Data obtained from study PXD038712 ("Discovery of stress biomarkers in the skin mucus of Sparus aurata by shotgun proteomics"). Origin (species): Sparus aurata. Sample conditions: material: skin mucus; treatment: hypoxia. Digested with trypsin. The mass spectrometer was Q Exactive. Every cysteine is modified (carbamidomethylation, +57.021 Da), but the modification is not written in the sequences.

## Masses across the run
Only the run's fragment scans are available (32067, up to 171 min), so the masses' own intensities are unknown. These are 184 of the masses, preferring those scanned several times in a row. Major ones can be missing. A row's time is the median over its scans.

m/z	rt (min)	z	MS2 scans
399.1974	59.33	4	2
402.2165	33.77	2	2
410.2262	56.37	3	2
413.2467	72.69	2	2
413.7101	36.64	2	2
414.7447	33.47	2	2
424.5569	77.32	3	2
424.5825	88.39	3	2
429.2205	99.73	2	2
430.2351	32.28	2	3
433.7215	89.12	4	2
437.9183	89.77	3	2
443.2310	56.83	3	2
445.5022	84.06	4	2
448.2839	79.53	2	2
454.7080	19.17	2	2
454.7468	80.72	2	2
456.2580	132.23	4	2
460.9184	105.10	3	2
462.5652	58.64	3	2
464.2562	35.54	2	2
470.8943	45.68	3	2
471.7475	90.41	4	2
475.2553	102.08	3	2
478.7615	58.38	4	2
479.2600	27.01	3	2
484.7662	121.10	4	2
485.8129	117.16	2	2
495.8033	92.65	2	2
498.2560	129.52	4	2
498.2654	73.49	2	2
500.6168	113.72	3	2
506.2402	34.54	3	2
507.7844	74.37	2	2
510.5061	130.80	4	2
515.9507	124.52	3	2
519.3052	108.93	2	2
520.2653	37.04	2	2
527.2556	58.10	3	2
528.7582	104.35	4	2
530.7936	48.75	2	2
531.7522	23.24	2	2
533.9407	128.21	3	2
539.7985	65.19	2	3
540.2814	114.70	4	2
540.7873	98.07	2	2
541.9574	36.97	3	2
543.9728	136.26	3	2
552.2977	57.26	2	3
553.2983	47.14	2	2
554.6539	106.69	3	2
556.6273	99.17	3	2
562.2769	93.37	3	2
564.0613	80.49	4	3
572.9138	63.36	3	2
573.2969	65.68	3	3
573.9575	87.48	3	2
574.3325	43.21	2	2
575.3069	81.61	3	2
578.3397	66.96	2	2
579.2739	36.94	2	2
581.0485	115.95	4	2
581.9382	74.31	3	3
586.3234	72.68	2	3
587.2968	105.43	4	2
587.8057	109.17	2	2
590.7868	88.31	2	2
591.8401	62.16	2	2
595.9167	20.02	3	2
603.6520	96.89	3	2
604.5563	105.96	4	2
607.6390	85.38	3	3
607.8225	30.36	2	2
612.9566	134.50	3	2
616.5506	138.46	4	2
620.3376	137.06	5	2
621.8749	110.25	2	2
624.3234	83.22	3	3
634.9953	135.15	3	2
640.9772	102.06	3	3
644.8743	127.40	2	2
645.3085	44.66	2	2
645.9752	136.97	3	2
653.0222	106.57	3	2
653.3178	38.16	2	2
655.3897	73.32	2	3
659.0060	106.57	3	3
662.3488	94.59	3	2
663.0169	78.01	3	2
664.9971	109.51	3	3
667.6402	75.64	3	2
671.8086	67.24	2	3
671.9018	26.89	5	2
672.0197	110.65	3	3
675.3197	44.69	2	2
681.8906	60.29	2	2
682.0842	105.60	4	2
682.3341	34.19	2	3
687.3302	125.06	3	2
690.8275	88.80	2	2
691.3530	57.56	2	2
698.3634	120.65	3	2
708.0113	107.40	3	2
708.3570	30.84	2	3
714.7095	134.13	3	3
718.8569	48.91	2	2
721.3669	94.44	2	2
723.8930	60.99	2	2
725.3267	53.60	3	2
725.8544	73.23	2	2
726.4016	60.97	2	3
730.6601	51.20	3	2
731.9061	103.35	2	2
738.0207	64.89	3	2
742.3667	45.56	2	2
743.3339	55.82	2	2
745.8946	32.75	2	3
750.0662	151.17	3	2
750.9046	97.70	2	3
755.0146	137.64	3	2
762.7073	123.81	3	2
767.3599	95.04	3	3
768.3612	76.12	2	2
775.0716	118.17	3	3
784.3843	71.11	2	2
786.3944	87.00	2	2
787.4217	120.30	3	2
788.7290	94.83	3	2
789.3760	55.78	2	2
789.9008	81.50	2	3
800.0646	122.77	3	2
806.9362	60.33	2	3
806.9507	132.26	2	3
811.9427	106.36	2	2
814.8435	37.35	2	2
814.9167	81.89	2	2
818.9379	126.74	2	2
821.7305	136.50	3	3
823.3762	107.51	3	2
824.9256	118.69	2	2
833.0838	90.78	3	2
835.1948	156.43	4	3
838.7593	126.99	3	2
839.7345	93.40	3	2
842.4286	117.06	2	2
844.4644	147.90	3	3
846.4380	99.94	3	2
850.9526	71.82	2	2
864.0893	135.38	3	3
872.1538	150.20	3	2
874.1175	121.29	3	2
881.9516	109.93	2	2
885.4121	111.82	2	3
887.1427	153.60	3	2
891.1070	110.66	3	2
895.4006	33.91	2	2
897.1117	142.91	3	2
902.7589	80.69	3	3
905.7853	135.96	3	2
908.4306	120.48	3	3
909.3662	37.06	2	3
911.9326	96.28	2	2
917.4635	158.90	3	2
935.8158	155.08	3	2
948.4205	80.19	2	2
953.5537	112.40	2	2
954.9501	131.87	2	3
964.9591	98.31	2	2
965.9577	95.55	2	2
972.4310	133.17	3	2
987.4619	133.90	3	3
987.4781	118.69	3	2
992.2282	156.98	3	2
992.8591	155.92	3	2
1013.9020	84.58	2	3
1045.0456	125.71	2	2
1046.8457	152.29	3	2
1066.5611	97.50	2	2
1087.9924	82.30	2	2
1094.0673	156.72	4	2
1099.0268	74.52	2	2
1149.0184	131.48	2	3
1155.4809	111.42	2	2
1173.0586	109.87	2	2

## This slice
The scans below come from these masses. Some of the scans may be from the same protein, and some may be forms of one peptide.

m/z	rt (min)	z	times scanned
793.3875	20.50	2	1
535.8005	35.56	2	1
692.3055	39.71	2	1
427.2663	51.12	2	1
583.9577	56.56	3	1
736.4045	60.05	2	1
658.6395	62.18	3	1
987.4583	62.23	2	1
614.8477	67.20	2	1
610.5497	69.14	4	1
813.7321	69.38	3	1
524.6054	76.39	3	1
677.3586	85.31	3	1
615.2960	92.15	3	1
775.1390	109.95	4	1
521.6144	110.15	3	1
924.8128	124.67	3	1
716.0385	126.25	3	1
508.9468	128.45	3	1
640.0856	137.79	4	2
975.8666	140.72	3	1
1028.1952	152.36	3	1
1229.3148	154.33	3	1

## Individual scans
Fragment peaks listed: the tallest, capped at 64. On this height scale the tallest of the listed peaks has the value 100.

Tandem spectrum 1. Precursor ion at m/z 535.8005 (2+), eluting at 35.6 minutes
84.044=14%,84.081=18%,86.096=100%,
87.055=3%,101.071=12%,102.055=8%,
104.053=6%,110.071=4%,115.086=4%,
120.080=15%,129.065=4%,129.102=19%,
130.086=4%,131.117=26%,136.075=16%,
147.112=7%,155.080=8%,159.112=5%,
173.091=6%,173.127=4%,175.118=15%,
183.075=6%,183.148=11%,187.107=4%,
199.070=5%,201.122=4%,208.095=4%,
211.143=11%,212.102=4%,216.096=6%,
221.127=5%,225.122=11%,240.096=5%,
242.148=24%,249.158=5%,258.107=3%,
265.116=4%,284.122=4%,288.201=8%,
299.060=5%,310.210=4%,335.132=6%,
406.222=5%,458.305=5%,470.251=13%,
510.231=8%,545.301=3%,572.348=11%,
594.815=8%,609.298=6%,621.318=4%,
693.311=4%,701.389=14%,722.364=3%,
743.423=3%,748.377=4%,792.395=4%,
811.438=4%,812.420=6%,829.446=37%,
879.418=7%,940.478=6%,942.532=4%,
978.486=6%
Fragment annotation:
| m/z | ion |
|---|---|
| 175.118 | y1 |
| 288.201 | y2 |
| 458.305 | y4 |
| 572.348 | y5 |
| 701.389 | y6 |
| 829.446 | y7 |
| 242.148 | b2 |
| 811.438 | y7-H2O |
| 812.420 | y7-NH3 |
| 406.222 | y7-H2O 2+ |
| 940.478 | y8-NH3 |
| 470.251 | y8-H2O 2+ |
| 225.122 | b2-NH3 |
| 240.096 | QE-H2O internal |
| 258.107 | QE internal |
| 84.044 | imm. E-H2O |
| 86.096 | imm. L/I |
| 87.055 | imm. N |
| 101.071 | imm. Q |
| 102.055 | imm. E |
Peptide matches:
#1 LQQENGILR - 0.99
From: Kinectin 1 (KTN1, A0A671USY5)

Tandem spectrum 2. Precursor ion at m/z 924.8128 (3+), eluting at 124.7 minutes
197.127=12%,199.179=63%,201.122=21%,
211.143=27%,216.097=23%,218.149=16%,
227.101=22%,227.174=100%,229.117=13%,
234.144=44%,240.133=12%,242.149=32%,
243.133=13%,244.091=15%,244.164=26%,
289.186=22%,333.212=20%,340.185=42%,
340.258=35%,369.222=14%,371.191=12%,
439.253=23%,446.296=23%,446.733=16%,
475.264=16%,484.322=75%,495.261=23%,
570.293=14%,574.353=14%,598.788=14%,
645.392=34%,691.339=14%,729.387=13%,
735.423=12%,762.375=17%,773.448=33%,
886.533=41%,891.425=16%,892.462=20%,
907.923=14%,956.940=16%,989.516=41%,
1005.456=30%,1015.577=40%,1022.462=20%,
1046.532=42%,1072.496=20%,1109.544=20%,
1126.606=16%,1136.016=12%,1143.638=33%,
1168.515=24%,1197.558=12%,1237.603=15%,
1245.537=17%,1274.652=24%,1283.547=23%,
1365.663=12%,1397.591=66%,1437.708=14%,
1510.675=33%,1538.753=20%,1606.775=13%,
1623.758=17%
Fragment annotation:
| m/z | ion |
|---|---|
| 234.144 | y2 |
| 333.212 | y3 |
| 446.296 | y4 |
| 574.353 | y5 |
| 645.392 | y6 |
| 773.448 | y7 |
| 886.533 | y8 |
| 1015.577 | y9 |
| 1143.638 | y10 |
| 1126.606 | y10-NH3 |
| 240.133 | b2-NH3 |
| 1197.558 | b11-NH3 |
| 598.788 | b11-H2O 2+ |
| 371.191 | LQE internal |
Peptide matches:
#1 QKETPEELTSASSQLQELQAQLVSK - 0.90
From: Kinectin 1 (KTN1, A0A671USY5)
Probable co-eluting peptide: LIILNDYDQASEWAAK, 2+, precursor 925.47. Ions: y2 218.149, b2 227.174, y3 289.186, b3 340.258, y4 475.264, y6 691.339, y7 762.375, y9 1005.456, y10 1168.515, y11 1283.547, y12 1397.591, y13 1510.675, y14 1623.758

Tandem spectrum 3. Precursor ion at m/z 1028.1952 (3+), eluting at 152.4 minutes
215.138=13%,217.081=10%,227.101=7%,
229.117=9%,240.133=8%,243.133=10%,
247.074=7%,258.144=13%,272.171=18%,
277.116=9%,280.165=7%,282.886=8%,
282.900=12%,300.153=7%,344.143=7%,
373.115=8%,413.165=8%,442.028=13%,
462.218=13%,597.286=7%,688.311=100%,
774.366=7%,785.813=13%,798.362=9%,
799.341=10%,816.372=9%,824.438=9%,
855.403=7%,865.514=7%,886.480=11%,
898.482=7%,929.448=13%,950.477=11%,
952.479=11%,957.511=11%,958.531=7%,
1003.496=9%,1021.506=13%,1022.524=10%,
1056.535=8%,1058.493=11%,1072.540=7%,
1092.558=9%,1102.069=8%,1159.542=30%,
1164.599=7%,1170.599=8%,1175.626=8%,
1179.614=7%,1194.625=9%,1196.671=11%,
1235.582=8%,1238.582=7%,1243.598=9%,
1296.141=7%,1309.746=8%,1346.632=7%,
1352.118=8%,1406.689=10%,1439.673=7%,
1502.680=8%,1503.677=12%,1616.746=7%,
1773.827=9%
Fragment annotation:
| m/z | ion |
|---|---|
| 462.218 | y4 |
| 688.311 | y6 |
| 816.372 | y7 |
| 929.448 | y8 |
| 1058.493 | y9 |
| 1159.542 | y10 |
| 1502.680 | y13 |
| 1773.827 | y16 |
| 865.514 | b8 |
| 1196.671 | b11 |
| 1309.746 | b12 |
| 258.144 | y2-H2O |
| 798.362 | y7-H2O |
| 799.341 | y7-NH3 |
| 1022.524 | precursor-NH3 3+ |
| 300.153 | ALD internal |
| 344.143 | LDD internal |
| 413.165 | PEAD internal |
| 1503.677 | y13 iso1 |
Peptide matches:
#1 IAKPEVNLMSLLSALDDITELQPEADEK - 0.90
From: SKI2 subunit of superkiller complex (SKIC2, A0A671WY58)

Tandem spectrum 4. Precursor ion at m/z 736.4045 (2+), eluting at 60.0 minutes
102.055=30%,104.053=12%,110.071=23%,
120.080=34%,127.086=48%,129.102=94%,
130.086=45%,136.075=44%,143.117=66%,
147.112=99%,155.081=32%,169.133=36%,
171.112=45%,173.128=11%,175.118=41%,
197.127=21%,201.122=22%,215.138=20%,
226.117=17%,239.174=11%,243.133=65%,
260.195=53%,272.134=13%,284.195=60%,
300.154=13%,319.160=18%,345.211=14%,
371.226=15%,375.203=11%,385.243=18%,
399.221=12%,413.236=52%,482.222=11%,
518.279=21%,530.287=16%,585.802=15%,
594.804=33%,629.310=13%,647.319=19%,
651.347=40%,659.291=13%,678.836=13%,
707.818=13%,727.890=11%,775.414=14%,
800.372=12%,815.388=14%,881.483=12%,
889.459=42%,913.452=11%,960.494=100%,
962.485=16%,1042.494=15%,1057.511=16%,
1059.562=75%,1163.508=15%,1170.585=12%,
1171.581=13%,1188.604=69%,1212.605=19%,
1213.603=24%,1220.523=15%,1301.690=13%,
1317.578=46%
Fragment annotation:
| m/z | ion |
|---|---|
| 147.112 | y1 |
| 260.195 | y2 |
| 518.279 | y4 |
| 647.319 | y5 |
| 775.414 | y6 |
| 889.459 | y7 |
| 960.494 | y8 |
| 1059.562 | y9 |
| 530.287 | y9 2+ |
| 1188.604 | y10 |
| 594.804 | y10 2+ |
| 1301.690 | y11 |
| 651.347 | y11 2+ |
| 171.112 | b2 |
| 284.195 | b3 |
| 413.236 | b4 |
| 1212.605 | b11 |
| 129.102 | y1-H2O |
| 130.086 | y1-NH3 |
| 371.226 | y3-H2O |
| 629.310 | y5-H2O |
| 1170.585 | y10-H2O |
| 1171.581 | y10-NH3 |
| 585.802 | y10-H2O 2+ |
| 143.117 | a2 |
| 385.243 | a4 |
| 727.890 | precursor-NH3 2+ |
| 215.138 | IE-CO internal |
| 243.133 | IE internal |
| 300.154 | EVA internal |
| 102.055 | imm. E |
| 1213.603 | b11 iso1 |
Peptide matches:
#1 GLIEVANKEEELK - 0.99
From: Kinectin 1 (KTN1, A0A671USY5)

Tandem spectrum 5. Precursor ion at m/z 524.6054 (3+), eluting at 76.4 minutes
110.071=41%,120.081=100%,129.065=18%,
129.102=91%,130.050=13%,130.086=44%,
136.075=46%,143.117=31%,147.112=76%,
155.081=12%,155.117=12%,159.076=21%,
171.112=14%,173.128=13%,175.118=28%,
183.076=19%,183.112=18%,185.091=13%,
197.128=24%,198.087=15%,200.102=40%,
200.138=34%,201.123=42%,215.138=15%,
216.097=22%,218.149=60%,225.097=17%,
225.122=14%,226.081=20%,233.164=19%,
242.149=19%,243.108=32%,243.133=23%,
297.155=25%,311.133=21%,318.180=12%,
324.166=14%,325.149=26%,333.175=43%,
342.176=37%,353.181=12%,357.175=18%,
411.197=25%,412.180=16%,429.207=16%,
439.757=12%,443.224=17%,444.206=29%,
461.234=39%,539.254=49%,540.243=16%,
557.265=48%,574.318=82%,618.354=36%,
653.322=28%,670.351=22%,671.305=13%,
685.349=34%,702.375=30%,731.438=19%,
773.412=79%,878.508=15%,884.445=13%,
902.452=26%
Fragment annotation:
| m/z | ion |
|---|---|
| 147.112 | y1 |
| 218.149 | y2 |
| 333.175 | y3 |
| 461.234 | y4 |
| 574.318 | y5 |
| 702.375 | y6 |
| 773.412 | y7 |
| 902.452 | y8 |
| 243.108 | b2 |
| 342.176 | b3 |
| 429.207 | b4 |
| 557.265 | b5 |
| 670.351 | b6 |
| 129.102 | y1-H2O |
| 130.086 | y1-NH3 |
| 200.138 | y2-H2O |
| 201.123 | y2-NH3 |
| 443.224 | y4-H2O |
| 444.206 | y4-NH3 |
| 685.349 | y6-NH3 |
| 884.445 | y8-H2O |
| 225.097 | b2-H2O |
| 226.081 | b2-NH3 |
| 324.166 | b3-H2O |
| 325.149 | b3-NH3 |
| 411.197 | b4-H2O |
| 412.180 | b4-NH3 |
| 539.254 | b5-H2O |
| 540.243 | b5-NH3 |
| 653.322 | b6-NH3 |
| 198.087 | SQ-H2O internal |
| 200.102 | AQ internal |
| 215.138 | LE-CO internal |
| 216.097 | SQ internal |
| 225.122 | LE-H2O internal |
| 242.149 | QL internal |
| 243.133 | LE internal |
| 357.175 | LQD internal |
Peptide matches:
#1 QNVSQLEAQLQDAK - 0.99
From: Kinectin 1 (KTN1, A0A671USY5)

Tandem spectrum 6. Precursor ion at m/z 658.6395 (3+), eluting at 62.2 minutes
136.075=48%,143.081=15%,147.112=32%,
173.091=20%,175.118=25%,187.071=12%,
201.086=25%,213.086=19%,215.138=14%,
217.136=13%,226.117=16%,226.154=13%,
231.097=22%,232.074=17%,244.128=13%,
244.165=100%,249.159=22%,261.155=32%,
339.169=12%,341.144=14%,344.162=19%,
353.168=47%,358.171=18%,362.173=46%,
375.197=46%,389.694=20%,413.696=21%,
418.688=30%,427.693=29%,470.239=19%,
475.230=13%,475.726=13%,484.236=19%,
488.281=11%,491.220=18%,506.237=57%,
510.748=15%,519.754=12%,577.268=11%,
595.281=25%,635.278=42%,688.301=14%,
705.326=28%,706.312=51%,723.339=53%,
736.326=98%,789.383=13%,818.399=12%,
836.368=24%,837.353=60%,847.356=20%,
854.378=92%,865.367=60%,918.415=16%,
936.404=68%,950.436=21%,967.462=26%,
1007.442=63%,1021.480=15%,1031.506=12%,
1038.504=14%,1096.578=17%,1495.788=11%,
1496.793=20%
Fragment annotation:
| m/z | ion |
|---|---|
| 147.112 | y1 |
| 261.155 | y2 |
| 375.197 | y3 |
| 506.237 | y4 |
| 635.278 | y5 |
| 736.326 | y6 |
| 865.367 | y7 |
| 936.404 | y8 |
| 1007.442 | y9 |
| 595.281 | b5 |
| 723.339 | b6 |
| 362.173 | b6 2+ |
| 854.378 | b7 |
| 427.693 | b7 2+ |
| 967.462 | b8 |
| 484.236 | b8 2+ |
| 1038.504 | b9 |
| 519.754 | b9 2+ |
| 244.128 | y2-NH3 |
| 358.171 | y3-NH3 |
| 847.356 | y7-H2O |
| 491.220 | b4-NH3 |
| 577.268 | b5-H2O |
| 705.326 | b6-H2O |
| 706.312 | b6-NH3 |
| 353.168 | b6-H2O 2+ |
| 836.368 | b7-H2O |
| 837.353 | b7-NH3 |
| 418.688 | b7-H2O 2+ |
| 950.436 | b8-NH3 |
| 475.230 | b8-H2O 2+ |
| 475.726 | b8-NH3 2+ |
| 1021.480 | b9-NH3 |
| 510.748 | b9-H2O 2+ |
| 143.081 | AA internal |
| 173.091 | AE-CO internal |
| 201.086 | AE internal |
| 213.086 | ET-H2O internal |
| 231.097 | ET internal |
Peptide matches:
#1 QELHSQMLAAETEMNNK - 0.99
From: Kinectin 1 (KTN1, A0A671USY5)

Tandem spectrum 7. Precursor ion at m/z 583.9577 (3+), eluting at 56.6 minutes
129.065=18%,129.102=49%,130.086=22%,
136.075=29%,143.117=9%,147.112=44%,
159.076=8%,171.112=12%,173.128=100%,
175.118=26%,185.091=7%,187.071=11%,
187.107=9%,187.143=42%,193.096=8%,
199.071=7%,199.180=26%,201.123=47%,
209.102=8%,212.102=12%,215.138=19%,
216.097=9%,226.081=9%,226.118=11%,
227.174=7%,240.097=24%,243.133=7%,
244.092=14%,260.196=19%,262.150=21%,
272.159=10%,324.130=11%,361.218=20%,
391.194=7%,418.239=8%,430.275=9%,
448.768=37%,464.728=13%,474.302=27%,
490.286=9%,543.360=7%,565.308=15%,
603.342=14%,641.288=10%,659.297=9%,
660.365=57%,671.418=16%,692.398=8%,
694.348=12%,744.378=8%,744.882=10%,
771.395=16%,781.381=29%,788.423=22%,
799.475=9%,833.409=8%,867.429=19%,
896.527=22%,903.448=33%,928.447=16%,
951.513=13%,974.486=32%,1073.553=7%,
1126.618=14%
Fragment annotation:
| m/z | ion |
|---|---|
| 175.118 | y1 |
| 262.150 | y2 |
| 361.218 | y3 |
| 474.302 | y4 |
| 603.342 | y5 |
| 660.365 | y6 |
| 788.423 | y7 |
| 903.448 | y8 |
| 974.486 | y9 |
| 1073.553 | y10 |
| 201.123 | b2 |
| 272.159 | b3 |
| 771.395 | y7-NH3 |
| 659.297 | b8-H2O |
| 173.128 | a2 |
| 216.097 | AGS internal |
Peptide matches:
#1 SLAGSSSSVADQGELVSR - 0.99
From: Eukaryotic translation elongation factor 1 delta b (guanine nucleotide exchange protein) (EEF1D, A0A671VTI6)

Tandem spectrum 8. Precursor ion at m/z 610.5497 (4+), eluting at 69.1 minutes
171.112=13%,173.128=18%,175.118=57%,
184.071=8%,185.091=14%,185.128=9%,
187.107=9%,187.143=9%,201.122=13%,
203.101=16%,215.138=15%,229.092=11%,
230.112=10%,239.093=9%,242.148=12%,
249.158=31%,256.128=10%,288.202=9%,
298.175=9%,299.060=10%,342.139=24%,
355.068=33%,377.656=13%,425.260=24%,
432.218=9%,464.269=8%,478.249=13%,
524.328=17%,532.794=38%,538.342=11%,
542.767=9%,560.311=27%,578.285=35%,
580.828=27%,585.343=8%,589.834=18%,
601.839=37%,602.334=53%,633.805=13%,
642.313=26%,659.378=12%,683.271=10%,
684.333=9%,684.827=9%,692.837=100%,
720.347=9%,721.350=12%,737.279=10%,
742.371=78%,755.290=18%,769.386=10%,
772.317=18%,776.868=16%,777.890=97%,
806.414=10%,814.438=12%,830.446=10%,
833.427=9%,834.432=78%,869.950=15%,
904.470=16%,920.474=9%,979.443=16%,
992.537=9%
Fragment annotation:
| m/z | ion |
|---|---|
| 175.118 | y1 |
| 425.260 | y3 |
| 524.328 | y4 |
| 478.249 | y7 2+ |
| 542.767 | y8 2+ |
| 578.285 | y9 2+ |
| 642.313 | y10 2+ |
| 692.837 | y11 2+ |
| 742.371 | y12 2+ |
| 777.890 | y13 2+ |
| 834.432 | y14 2+ |
| 869.950 | y15 2+ |
| 920.474 | y16 2+ |
| 229.092 | b2 |
| 772.317 | b7 |
| 633.805 | y10-NH3 2+ |
| 683.271 | b6-H2O |
| 755.290 | b7-NH3 |
| 171.112 | AV internal |
| 173.128 | VT-CO internal |
| 185.128 | AL internal |
| 201.122 | VT internal |
| 230.112 | QT internal |
Peptide matches:
#1 NNENQTALAVTQAECRDVLHR - 0.99
From: Kinectin 1 (KTN1, A0A671USY5)

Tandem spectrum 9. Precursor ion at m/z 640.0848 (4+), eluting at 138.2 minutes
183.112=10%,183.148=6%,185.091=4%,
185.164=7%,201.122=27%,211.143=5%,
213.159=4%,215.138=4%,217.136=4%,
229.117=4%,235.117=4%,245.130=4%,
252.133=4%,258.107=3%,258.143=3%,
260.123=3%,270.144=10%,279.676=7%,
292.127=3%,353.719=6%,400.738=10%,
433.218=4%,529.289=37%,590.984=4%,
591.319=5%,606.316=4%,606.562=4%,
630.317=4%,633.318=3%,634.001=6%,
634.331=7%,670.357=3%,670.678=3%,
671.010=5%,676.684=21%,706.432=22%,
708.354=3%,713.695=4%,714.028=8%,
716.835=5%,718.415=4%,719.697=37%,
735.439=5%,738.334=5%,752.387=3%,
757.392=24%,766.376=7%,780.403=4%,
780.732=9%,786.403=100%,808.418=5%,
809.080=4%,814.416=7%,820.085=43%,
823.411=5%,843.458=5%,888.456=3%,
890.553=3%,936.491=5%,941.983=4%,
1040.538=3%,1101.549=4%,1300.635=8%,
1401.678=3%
Fragment annotation:
| m/z | ion |
|---|---|
| 279.676 | y4 2+ |
| 400.738 | y6 2+ |
| 529.289 | y9 2+ |
| 630.317 | y11 2+ |
| 590.984 | y15 3+ |
| 634.001 | y16 3+ |
| 676.684 | y17 3+ |
| 719.697 | y18 3+ |
| 757.392 | y19 3+ |
| 786.403 | y20 3+ |
| 820.085 | y21 3+ |
| 201.122 | b2 |
| 670.357 | y5-NH3 |
| 1040.538 | y9-NH3 |
| 941.983 | y16-NH3 2+ |
| 183.112 | b2-H2O |
| 270.144 | b3-H2O |
| 258.107 | EQ internal |
| 591.319 | y15 3+ iso1 |
| 634.331 | y16 3+ iso1 |
Peptide matches:
#1 VTSLEQEIERLSDGAELENLRR - 0.99
From: Kinectin 1 (KTN1, A0A671USY5)

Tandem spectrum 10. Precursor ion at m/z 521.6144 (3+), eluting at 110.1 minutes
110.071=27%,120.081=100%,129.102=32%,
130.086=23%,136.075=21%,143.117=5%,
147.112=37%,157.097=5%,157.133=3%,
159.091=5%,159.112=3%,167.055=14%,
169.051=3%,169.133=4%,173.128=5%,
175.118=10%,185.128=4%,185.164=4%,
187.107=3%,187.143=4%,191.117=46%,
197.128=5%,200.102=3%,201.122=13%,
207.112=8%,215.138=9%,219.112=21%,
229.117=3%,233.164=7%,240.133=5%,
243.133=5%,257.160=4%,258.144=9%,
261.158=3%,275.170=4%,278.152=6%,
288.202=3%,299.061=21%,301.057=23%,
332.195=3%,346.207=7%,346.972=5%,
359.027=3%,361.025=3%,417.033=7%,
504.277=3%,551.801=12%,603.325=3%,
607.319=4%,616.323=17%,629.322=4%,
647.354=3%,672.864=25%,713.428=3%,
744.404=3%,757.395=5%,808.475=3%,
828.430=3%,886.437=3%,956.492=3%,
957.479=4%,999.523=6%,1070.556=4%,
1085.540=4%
Fragment annotation:
| m/z | ion |
|---|---|
| 147.112 | y1 |
| 275.170 | y2 |
| 346.207 | y3 |
| 629.322 | y6 |
| 551.801 | y10 2+ |
| 616.323 | y11 2+ |
| 672.864 | y12 2+ |
| 219.112 | b2 |
| 332.195 | b3 |
| 129.102 | y1-H2O |
| 130.086 | y1-NH3 |
| 257.160 | y2-H2O |
| 258.144 | y2-NH3 |
| 607.319 | y11-H2O 2+ |
| 191.117 | a2 |
| 200.102 | AQ internal |
| 215.138 | LE-CO internal |
| 233.164 | FL-CO internal |
| 243.133 | LE internal |
| 261.158 | FL internal |
| 120.081 | imm. F |
Peptide matches:
#1 AFLEGFRLPGEAQK - 0.99
From: ARF guanine nucleotide exchange factor 2 (ARFGEF2, A0A671WX18)

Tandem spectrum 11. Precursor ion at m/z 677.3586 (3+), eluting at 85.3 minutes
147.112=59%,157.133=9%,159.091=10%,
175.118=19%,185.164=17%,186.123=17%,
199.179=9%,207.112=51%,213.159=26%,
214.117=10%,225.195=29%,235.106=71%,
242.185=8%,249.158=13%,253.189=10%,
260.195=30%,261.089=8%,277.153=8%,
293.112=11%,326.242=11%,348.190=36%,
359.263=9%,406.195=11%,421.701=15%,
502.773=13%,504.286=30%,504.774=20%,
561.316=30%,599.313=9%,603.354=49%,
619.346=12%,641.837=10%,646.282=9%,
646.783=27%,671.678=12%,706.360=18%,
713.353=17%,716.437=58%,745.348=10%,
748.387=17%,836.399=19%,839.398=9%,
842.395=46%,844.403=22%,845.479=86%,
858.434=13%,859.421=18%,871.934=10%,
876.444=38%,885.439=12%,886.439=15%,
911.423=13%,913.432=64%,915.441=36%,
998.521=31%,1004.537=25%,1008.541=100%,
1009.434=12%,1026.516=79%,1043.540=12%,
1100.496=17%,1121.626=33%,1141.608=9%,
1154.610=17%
Fragment annotation:
| m/z | ion |
|---|---|
| 147.112 | y1 |
| 260.195 | y2 |
| 359.263 | y3 |
| 619.346 | y5 |
| 748.387 | y6 |
| 876.444 | y7 |
| 1004.537 | y8 |
| 502.773 | y8 2+ |
| 599.313 | b5 |
| 713.353 | b6 |
| 842.395 | b7 |
| 421.701 | b7 2+ |
| 913.432 | b8 |
| 1026.516 | b9 |
| 1154.610 | b10 |
| 641.837 | b11 2+ |
| 706.360 | b12 2+ |
| 836.399 | b14 2+ |
| 242.185 | y2-H2O |
| 858.434 | y7-H2O |
| 859.421 | y7-NH3 |
| 157.133 | a2 |
| 885.439 | a8 |
| 998.521 | a9 |
| 671.678 | precursor-NH3 3+ |
Peptide matches:
#1 ALREENEALKQEMEVIK - 0.99
From: Kinectin 1 (KTN1, A0A671USY5)

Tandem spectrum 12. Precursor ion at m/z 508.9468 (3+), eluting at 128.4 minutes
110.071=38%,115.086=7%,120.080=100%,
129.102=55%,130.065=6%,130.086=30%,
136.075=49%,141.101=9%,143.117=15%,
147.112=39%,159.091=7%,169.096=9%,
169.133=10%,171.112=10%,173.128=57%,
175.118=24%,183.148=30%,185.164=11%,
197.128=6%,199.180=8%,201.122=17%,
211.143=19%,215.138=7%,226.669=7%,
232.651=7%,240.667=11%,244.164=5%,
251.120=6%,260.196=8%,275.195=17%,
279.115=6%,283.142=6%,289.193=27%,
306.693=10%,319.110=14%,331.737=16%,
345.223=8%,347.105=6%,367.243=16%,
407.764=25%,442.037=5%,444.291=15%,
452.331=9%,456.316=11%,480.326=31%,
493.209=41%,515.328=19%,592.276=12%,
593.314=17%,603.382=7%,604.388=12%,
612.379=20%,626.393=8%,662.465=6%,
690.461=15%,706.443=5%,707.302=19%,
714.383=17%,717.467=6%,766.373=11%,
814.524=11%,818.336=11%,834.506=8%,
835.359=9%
Fragment annotation:
| m/z | ion |
|---|---|
| 175.118 | y1 |
| 345.223 | y3 |
| 444.291 | y4 |
| 515.328 | y5 |
| 612.379 | y6 |
| 306.693 | y6 2+ |
| 766.373 | b6 |
| 120.080 | imm. F |
Peptide matches:
#1 KFFEVDFPAVVAR - 0.99
From: Leucine carboxyl methyltransferase 1 (LCMT1, A0A671VJK4)

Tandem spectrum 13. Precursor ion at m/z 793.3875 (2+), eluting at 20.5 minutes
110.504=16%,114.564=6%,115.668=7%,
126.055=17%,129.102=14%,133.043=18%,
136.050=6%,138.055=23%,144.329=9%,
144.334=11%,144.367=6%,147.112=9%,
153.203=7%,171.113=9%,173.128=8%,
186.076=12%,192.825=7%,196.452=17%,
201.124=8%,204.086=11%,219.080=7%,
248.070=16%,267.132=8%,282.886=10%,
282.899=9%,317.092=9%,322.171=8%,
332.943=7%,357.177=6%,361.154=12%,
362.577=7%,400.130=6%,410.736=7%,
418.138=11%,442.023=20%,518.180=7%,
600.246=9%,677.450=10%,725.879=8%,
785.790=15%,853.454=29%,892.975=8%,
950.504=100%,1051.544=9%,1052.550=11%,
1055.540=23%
Fragment annotation:
| m/z | ion |
|---|---|
| 147.112 | y1 |
| 853.454 | y7 |
| 950.504 | y8 |
| 1051.544 | y9 |
| 201.124 | b2 |
| 361.154 | b3 |
| 129.102 | y1-H2O |
| 173.128 | a2 |
| 133.043 | imm. C(cam) |
| 1052.550 | y9 iso1 |
Peptide matches:
#1 SICSSTPPPQQQQK - 0.90
From: Mitogen-activated protein kinase kinase kinase kinase (MAP4K3, A0A671WZI9)

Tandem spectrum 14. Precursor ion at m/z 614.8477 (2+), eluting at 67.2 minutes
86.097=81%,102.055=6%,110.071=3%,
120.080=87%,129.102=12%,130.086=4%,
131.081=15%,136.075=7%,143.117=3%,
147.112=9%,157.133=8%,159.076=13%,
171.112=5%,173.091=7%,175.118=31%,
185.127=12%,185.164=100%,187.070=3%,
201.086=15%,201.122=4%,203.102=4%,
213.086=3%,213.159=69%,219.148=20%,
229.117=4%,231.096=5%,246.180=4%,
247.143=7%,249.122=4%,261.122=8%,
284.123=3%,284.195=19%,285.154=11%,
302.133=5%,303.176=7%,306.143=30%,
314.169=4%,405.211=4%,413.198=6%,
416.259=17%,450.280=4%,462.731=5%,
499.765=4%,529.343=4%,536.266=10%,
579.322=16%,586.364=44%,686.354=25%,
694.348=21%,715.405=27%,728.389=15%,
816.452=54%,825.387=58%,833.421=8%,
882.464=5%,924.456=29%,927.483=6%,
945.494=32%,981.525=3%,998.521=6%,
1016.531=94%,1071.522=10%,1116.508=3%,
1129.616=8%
Fragment annotation:
| m/z | ion |
|---|---|
| 175.118 | y1 |
| 303.176 | y2 |
| 416.259 | y3 |
| 529.343 | y4 |
| 586.364 | y5 |
| 715.405 | y6 |
| 816.452 | y7 |
| 945.494 | y8 |
| 1016.531 | y9 |
| 1129.616 | y10 |
| 213.159 | b2 |
| 284.195 | b3 |
| 927.483 | y8-H2O |
| 998.521 | y9-H2O |
| 499.765 | y9-H2O 2+ |
| 185.164 | a2 |
| 143.117 | GI-CO internal |
| 157.133 | LA-CO internal |
| 171.112 | GI internal |
| 173.091 | AE-CO internal |
| 185.127 | LA internal |
| 187.070 | EG internal |
| 201.086 | AE internal |
| 203.102 | ET-CO internal |
| 213.086 | ET-H2O internal |
| 231.096 | ET internal |
| 284.123 | AET-H2O internal |
| 302.133 | AET internal |
| 314.169 | LAE internal |
| 86.097 | imm. L/I |
| 102.055 | imm. E |
Peptide matches:
#1 VLAETEGILQR - 0.99
From: Kinectin 1 (KTN1, A0A671USY5)
Probable co-eluting peptide: SAFVMDEFKR, 2+, precursor 615.30. Ions: b2 159.076, b3 306.143, b4 405.211, y3 450.280, y4 579.322, y5 694.348, y6 825.387, y7 924.456, y8 1071.522

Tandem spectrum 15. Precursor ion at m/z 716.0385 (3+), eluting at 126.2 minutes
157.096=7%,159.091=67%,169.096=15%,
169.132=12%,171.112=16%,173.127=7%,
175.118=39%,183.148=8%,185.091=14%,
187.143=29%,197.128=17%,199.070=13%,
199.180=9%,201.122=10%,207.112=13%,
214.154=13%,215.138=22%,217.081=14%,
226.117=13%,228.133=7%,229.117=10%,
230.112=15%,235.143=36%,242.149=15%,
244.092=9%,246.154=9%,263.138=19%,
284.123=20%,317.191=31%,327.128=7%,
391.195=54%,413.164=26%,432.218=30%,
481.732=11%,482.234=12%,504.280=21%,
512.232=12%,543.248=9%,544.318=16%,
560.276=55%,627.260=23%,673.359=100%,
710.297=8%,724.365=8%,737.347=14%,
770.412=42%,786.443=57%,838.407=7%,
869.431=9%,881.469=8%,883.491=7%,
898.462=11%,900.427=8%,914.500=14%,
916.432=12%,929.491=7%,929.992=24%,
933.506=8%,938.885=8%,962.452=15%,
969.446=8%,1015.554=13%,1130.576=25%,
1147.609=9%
Fragment annotation: none
Peptide matches: unidentified

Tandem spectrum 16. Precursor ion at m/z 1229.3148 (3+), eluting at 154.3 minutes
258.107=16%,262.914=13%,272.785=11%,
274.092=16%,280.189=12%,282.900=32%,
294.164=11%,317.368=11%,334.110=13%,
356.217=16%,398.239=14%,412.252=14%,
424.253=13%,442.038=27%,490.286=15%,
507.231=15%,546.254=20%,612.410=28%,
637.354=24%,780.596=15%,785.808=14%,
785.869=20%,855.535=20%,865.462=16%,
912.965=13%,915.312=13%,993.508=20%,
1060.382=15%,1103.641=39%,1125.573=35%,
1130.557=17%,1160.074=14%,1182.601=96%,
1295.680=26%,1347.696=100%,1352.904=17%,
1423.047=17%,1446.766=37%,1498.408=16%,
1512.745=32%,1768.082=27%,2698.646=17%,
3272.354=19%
Fragment annotation:
| m/z | ion |
|---|---|
| 490.286 | y4 |
| 637.354 | y5 |
| 865.462 | y7 |
| 1125.573 | y9 |
| 1182.601 | y10 |
| 1295.680 | y11 |
| 612.410 | b6 |
| 855.535 | b9 |
| 1103.641 | b11 |
| 258.107 | AEG internal |
| 546.254 | PFTAE internal |
Peptide matches:
#1 KLTGLVAATFTPFTAEGELNLSEIGPYIDFLTEK - 0.90
From: N-acetylneuraminate lyase (npl, A0A671X4G8)

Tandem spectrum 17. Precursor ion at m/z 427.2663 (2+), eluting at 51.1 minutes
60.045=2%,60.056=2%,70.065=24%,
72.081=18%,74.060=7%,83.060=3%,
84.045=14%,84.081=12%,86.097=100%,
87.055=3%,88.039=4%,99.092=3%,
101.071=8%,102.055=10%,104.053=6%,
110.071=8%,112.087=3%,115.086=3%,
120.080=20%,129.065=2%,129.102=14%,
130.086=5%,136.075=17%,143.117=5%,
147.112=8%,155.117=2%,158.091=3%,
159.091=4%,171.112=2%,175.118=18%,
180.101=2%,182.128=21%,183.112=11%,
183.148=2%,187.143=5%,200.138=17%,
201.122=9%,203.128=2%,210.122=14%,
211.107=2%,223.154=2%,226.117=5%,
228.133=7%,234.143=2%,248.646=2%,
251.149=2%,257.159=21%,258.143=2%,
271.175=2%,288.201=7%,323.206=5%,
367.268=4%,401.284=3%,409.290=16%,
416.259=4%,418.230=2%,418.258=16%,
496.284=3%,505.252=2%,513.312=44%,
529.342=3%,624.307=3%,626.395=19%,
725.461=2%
Fragment annotation:
| m/z | ion |
|---|---|
| 175.118 | y1 |
| 288.201 | y2 |
| 416.259 | y3 |
| 513.312 | y4 |
| 257.159 | y4 2+ |
| 626.395 | y5 |
| 725.461 | y6 |
| 228.133 | b2 |
| 158.091 | y1-NH3 |
| 271.175 | y2-NH3 |
| 496.284 | y4-NH3 |
| 248.646 | y4-NH3 2+ |
| 210.122 | b2-H2O |
| 211.107 | b2-NH3 |
| 323.206 | b3-H2O |
| 101.071 | a1 |
| 200.138 | a2 |
| 418.258 | precursor-H2O 2+ |
| 226.117 | PQ internal |
| 70.065 | imm. P |
| 72.081 | imm. V |
| 84.045 | imm. Q-NH3 |
| 86.097 | imm. L/I |
| 112.087 | imm. R-NH3 |
Peptide matches:
#1 QVLPQLR - 0.99
From: Copine-3 (CPNE1, A0A671YEM2)

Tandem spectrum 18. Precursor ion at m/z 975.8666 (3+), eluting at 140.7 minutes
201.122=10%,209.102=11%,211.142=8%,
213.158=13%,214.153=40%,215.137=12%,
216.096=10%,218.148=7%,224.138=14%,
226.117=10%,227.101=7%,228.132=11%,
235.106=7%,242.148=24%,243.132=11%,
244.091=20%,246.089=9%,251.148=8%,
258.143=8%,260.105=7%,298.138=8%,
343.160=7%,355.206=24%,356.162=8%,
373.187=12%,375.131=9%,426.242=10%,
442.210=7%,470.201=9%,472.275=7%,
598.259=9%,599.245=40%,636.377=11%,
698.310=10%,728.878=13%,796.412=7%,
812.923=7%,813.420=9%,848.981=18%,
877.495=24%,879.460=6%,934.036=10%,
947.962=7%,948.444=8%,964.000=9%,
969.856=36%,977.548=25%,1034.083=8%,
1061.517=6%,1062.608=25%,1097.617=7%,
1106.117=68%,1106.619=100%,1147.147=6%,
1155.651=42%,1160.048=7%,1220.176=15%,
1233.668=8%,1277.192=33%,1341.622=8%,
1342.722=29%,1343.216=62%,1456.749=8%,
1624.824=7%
Fragment annotation:
| m/z | ion |
|---|---|
| 218.148 | y2 |
| 355.206 | y3 |
| 426.242 | y4 |
| 636.377 | y6 |
| 796.412 | y7 |
| 1233.668 | y11 |
| 848.981 | y15 2+ |
| 877.495 | y16 2+ |
| 934.036 | y17 2+ |
| 977.548 | y18 2+ |
| 1034.083 | y19 2+ |
| 1062.608 | y20 2+ |
| 1106.117 | y21 2+ |
| 1155.651 | y22 2+ |
| 1220.176 | y23 2+ |
| 1277.192 | y24 2+ |
| 1342.722 | y25 2+ |
| 242.148 | b2 |
| 373.187 | b3 |
| 201.122 | y2-NH3 |
| 1147.147 | y22-NH3 2+ |
| 224.138 | b2-H2O |
| 356.162 | b3-NH3 |
| 470.201 | b4-NH3 |
| 598.259 | b5-H2O |
| 599.245 | b5-NH3 |
| 698.310 | b6-NH3 |
| 214.153 | a2 |
| 969.856 | precursor-H2O 3+ |
| 209.102 | AH internal |
| 211.142 | LP internal |
| 213.158 | VI internal |
| 216.096 | NE-CO internal |
| 244.091 | NE internal |
| 246.089 | MN internal |
| 258.143 | SGL internal |
| 343.160 | NEV internal |
| 375.131 | MNE internal |
| 442.210 | CPLA internal |
| 1106.619 | y21 2+ iso1 |
| 1343.216 | y25 2+ iso1 |
Peptide matches:
#1 QLMNEVSGLSLGPPRLPVIQCPLAHAK - 0.99
From: N-acetylneuraminate lyase (npl, A0A671X4G8)

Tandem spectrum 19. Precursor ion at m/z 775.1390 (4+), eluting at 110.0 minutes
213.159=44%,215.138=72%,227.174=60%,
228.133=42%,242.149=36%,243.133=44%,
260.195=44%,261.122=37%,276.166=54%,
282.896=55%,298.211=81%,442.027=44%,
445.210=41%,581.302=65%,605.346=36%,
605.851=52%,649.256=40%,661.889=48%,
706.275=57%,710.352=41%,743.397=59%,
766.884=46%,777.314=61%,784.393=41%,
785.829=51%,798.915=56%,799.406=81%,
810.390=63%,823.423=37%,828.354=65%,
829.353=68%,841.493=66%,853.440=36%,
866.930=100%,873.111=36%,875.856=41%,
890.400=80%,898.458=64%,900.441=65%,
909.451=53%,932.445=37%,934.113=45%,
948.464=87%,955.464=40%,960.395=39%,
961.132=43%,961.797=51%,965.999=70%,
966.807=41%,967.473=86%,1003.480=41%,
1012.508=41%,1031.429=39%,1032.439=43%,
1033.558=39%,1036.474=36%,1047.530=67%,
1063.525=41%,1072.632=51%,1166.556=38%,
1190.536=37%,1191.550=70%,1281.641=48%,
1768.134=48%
Fragment annotation:
| m/z | ion |
|---|---|
| 649.256 | y5 |
| 706.275 | y6 |
| 777.314 | y7 |
| 890.400 | y8 |
| 1003.480 | y9 |
| 966.807 | y26 3+ |
| 298.211 | b3 |
| 909.451 | b17 2+ |
| 965.999 | b18 2+ |
| 1047.530 | b19 2+ |
| 242.149 | LAG internal |
Peptide matches:
#1 VVVLESRPTDNPTAHSNLYILAGHENSY via the M+1 peak - 0.90
From: Mitogen-activated protein kinase kinase kinase kinase (MAP4K3, A0A671WZI9)

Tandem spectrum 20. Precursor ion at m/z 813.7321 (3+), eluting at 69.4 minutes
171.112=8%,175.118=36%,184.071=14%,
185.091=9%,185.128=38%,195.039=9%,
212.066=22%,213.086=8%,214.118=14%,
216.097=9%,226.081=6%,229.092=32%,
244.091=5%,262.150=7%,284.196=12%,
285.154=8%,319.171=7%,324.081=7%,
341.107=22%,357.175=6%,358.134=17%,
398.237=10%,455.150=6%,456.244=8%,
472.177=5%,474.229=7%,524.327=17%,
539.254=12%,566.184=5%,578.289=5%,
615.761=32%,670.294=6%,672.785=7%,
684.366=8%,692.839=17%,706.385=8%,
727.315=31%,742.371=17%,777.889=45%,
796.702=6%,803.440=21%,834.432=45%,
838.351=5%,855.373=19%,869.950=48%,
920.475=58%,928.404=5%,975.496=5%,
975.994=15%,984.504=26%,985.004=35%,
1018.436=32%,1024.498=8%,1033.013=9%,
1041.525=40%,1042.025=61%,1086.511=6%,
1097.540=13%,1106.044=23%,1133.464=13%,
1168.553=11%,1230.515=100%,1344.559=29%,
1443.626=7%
The same neutral mass as scan 8, in a different charge state and at about the same time. Shared peaks include that scan's y4, y9 2+, y11 2+, y12 2+, y13 2+, y14 2+, y15 2+ and y16 2+.
Fragment annotation:
| m/z | ion |
|---|---|
| 175.118 | y1 |
| 524.327 | y4 |
| 578.289 | y9 2+ |
| 692.839 | y11 2+ |
| 742.371 | y12 2+ |
| 777.889 | y13 2+ |
| 834.432 | y14 2+ |
| 869.950 | y15 2+ |
| 920.475 | y16 2+ |
| 984.504 | y17 2+ |
| 1041.525 | y18 2+ |
| 1106.044 | y19 2+ |
| 229.092 | b2 |
| 358.134 | b3 |
| 472.177 | b4 |
| 975.496 | y17-H2O 2+ |
| 975.994 | y17-NH3 2+ |
| 1033.013 | y18-NH3 2+ |
| 1097.540 | y19-NH3 2+ |
| 212.066 | b2-NH3 |
| 341.107 | b3-NH3 |
| 455.150 | b4-NH3 |
| 171.112 | AV internal |
| 185.128 | AL internal |
| 216.097 | NE-CO internal |
| 226.081 | NE-H2O internal |
| 244.091 | NE internal |
| 284.196 | LAV internal |
| 985.004 | y17 2+ iso1 |
| 1042.025 | y18 2+ iso1 |
Peptide matches:
#1 NNENQTALAVTQAECRDVLHR - 0.99
From: Kinectin 1 (KTN1, A0A671USY5)

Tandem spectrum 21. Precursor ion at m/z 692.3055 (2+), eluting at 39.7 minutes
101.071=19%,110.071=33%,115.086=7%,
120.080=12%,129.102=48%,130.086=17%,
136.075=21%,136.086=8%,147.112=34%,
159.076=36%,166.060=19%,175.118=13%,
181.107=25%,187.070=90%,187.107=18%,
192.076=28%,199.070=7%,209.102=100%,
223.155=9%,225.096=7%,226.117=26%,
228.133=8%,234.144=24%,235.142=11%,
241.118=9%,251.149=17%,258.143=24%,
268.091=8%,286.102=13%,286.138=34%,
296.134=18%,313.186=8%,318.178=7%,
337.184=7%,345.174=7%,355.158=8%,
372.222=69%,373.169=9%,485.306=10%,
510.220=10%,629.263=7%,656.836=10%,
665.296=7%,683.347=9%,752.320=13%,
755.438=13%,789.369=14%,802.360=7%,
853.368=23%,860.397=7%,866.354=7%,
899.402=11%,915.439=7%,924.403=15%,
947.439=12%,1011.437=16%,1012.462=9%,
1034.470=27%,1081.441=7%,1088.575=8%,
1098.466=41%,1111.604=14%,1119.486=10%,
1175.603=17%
Fragment annotation:
| m/z | ion |
|---|---|
| 147.112 | y1 |
| 234.144 | y2 |
| 510.220 | y4 |
| 752.320 | y6 |
| 853.368 | y7 |
| 924.403 | y8 |
| 1011.437 | y9 |
| 1098.466 | y10 |
| 187.070 | b2 |
| 286.138 | b3 |
| 373.169 | b4 |
| 129.102 | y1-H2O |
| 130.086 | y1-NH3 |
| 345.174 | y3-H2O |
| 789.369 | y7-CH4SO |
| 947.439 | y9-CH4SO |
| 1034.470 | y10-CH4SO |
| 1081.441 | y10-NH3 |
| 355.158 | b4-H2O |
| 159.076 | a2 |
| 258.143 | a3 |
| 101.071 | imm. Q |
Peptide matches:
#1 DAVSSATNQM(+15.99)ESK - 0.99
From: Kinectin 1 (KTN1, A0A671USY5)
Probable co-eluting peptide: AHSSM(+15.99)VGVNLPQK, 2+, precursor 692.36. Ions: b2 209.102, b3 296.134, y3 372.222, y4 485.306, y7 755.438, b9 899.402, y10 1088.575, y11 1175.603

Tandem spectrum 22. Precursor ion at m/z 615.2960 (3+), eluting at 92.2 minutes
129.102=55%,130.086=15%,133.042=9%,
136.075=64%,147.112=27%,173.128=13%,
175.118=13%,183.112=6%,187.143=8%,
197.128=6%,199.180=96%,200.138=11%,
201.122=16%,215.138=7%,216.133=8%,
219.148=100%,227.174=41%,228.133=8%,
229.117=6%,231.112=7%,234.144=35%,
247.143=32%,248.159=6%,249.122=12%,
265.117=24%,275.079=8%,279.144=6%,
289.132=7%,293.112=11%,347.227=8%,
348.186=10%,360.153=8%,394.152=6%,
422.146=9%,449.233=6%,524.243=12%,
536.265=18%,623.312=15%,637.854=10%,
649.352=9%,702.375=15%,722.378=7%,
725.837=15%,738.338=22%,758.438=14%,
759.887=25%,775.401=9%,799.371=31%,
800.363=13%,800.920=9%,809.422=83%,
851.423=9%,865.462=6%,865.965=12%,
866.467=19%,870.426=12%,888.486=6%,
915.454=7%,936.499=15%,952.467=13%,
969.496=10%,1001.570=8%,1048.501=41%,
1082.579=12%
Fragment annotation:
| m/z | ion |
|---|---|
| 147.112 | y1 |
| 234.144 | y2 |
| 347.227 | y3 |
| 722.378 | y6 |
| 1048.501 | y9 |
| 725.837 | y13 2+ |
| 799.371 | y14 2+ |
| 247.143 | b2 |
| 129.102 | y1-H2O |
| 130.086 | y1-NH3 |
| 216.133 | y2-H2O |
| 219.148 | a2 |
| 275.079 | GGC internal |
| 422.146 | FGGC internal |
| 133.042 | imm. C(cam) |
Peptide matches:
#1 FVFGGCKPNDNNFLSK - 0.90
From: Serine peptidase inhibitor, Kunitz type 1 b (LOC115573527, A0A671TUN6)
Probable co-eluting peptide: IIVDELRQEVISTNSK, 3+, precursor 615.34. Ions: b2 227.174, y3 348.186, y4 449.233, y5 536.265, y6 649.352

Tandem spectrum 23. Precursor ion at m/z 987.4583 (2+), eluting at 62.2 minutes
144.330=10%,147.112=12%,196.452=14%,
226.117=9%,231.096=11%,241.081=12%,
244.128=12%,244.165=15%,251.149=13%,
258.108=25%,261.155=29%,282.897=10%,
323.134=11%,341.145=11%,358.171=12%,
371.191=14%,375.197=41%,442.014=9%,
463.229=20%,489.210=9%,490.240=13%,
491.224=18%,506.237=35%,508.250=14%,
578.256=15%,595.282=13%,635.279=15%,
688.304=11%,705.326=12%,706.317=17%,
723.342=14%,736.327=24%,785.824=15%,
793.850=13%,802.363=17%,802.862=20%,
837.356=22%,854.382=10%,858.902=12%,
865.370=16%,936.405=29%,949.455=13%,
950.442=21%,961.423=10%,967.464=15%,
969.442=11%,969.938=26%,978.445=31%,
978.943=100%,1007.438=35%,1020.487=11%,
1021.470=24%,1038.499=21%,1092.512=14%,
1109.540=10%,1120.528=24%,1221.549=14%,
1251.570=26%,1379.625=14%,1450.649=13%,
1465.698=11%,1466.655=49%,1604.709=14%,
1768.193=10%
The same neutral mass as scan 6, in a different charge state and at about the same time. Shared peaks include scan 6's y2, y3, y4, y5, y6, y7, y8 and y9.
Fragment annotation:
| m/z | ion |
|---|---|
| 147.112 | y1 |
| 261.155 | y2 |
| 375.197 | y3 |
| 506.237 | y4 |
| 635.279 | y5 |
| 736.327 | y6 |
| 865.370 | y7 |
| 936.405 | y8 |
| 1007.438 | y9 |
| 1120.528 | y10 |
| 1251.570 | y11 |
| 1379.625 | y12 |
| 1466.655 | y13 |
| 802.363 | y14 2+ |
| 858.902 | y15 2+ |
| 258.108 | b2 |
| 371.191 | b3 |
| 508.250 | b4 |
| 595.282 | b5 |
| 723.342 | b6 |
| 854.382 | b7 |
| 967.464 | b8 |
| 1038.499 | b9 |
| 1109.540 | b10 |
| 244.128 | y2-NH3 |
| 358.171 | y3-NH3 |
| 489.210 | y4-NH3 |
| 793.850 | y14-NH3 2+ |
| 241.081 | b2-NH3 |
| 490.240 | b4-H2O |
| 491.224 | b4-NH3 |
| 578.256 | b5-NH3 |
| 705.326 | b6-H2O |
| 706.317 | b6-NH3 |
| 837.356 | b7-NH3 |
| 949.455 | b8-H2O |
| 950.442 | b8-NH3 |
| 1020.487 | b9-H2O |
| 1021.470 | b9-NH3 |
| 1092.512 | b10-NH3 |
| 1221.549 | b11-NH3 |
| 1450.649 | b13-H2O |
| 978.445 | precursor-H2O 2+ |
| 978.943 | precursor-NH3 2+ |
| 231.096 | ET internal |
| 251.149 | LH internal |
| 802.862 | y14 2+ iso1 |
Peptide matches:
#1 QELHSQMLAAETEMNNK - 0.99
From: Kinectin 1 (KTN1, A0A671USY5)

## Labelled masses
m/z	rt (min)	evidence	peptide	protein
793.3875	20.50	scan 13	SICSSTPPPQQQQK	MAP4K3
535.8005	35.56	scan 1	LQQENGILR	KTN1
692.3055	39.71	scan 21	DAVSSATNQM(+15.99)ESK	KTN1
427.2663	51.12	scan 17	QVLPQLR	CPNE1
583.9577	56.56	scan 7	SLAGSSSSVADQGELVSR	EEF1D
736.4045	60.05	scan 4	GLIEVANKEEELK	KTN1
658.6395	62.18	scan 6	QELHSQMLAAETEMNNK	KTN1
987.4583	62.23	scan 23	QELHSQMLAAETEMNNK	KTN1
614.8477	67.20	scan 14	VLAETEGILQR	KTN1
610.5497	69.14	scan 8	NNENQTALAVTQAECRDVLHR	KTN1
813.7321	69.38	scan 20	NNENQTALAVTQAECRDVLHR	KTN1
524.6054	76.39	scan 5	QNVSQLEAQLQDAK	KTN1
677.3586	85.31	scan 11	ALREENEALKQEMEVIK	KTN1
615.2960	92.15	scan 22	FVFGGCKPNDNNFLSK	Serine peptidase inhibitor, Kunitz type 1 b (A0A671TUN6)
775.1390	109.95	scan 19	VVVLESRPTDNPTAHSNLYILAGHENSY via the M+1 peak	MAP4K3
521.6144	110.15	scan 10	AFLEGFRLPGEAQK	ARFGEF2
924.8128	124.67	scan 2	QKETPEELTSASSQLQELQAQLVSK	KTN1
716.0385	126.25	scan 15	not assigned	-
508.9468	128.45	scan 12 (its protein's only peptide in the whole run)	KFFEVDFPAVVAR	LCMT1 (rests on one peptide)
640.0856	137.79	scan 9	VTSLEQEIERLSDGAELENLRR	KTN1
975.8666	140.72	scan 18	QLMNEVSGLSLGPPRLPVIQCPLAHAK	npl
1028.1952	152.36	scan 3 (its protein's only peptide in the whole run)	IAKPEVNLMSLLSALDDITELQPEADEK	SKIC2 (rests on one peptide)
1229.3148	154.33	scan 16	KLTGLVAATFTPFTAEGELNLSEIGPYIDFLTEK	npl

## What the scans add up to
- Scans 1, 2, 4, 5, 6, 8, 9, 11, 14, 20, 21 and 23: 10 peptides of Kinectin 1 (KTN1, A0A671USY5). These scans cover residues 462-483, 525-538, 563-579, 745-774, 841-865, 936-956, 1022-1032 and 1062-1083 of its 1242 residues.
- Scans 13 and 19: 2 peptides of Mitogen-activated protein kinase kinase kinase kinase (MAP4K3, A0A671WZI9). These scans cover residues 452-465 and 909-936 of its 936 residues.
- Scans 16 and 18: 2 peptides of N-acetylneuraminate lyase (npl, A0A671X4G8). These scans cover residues 11-44 and 271-297 of its 310 residues.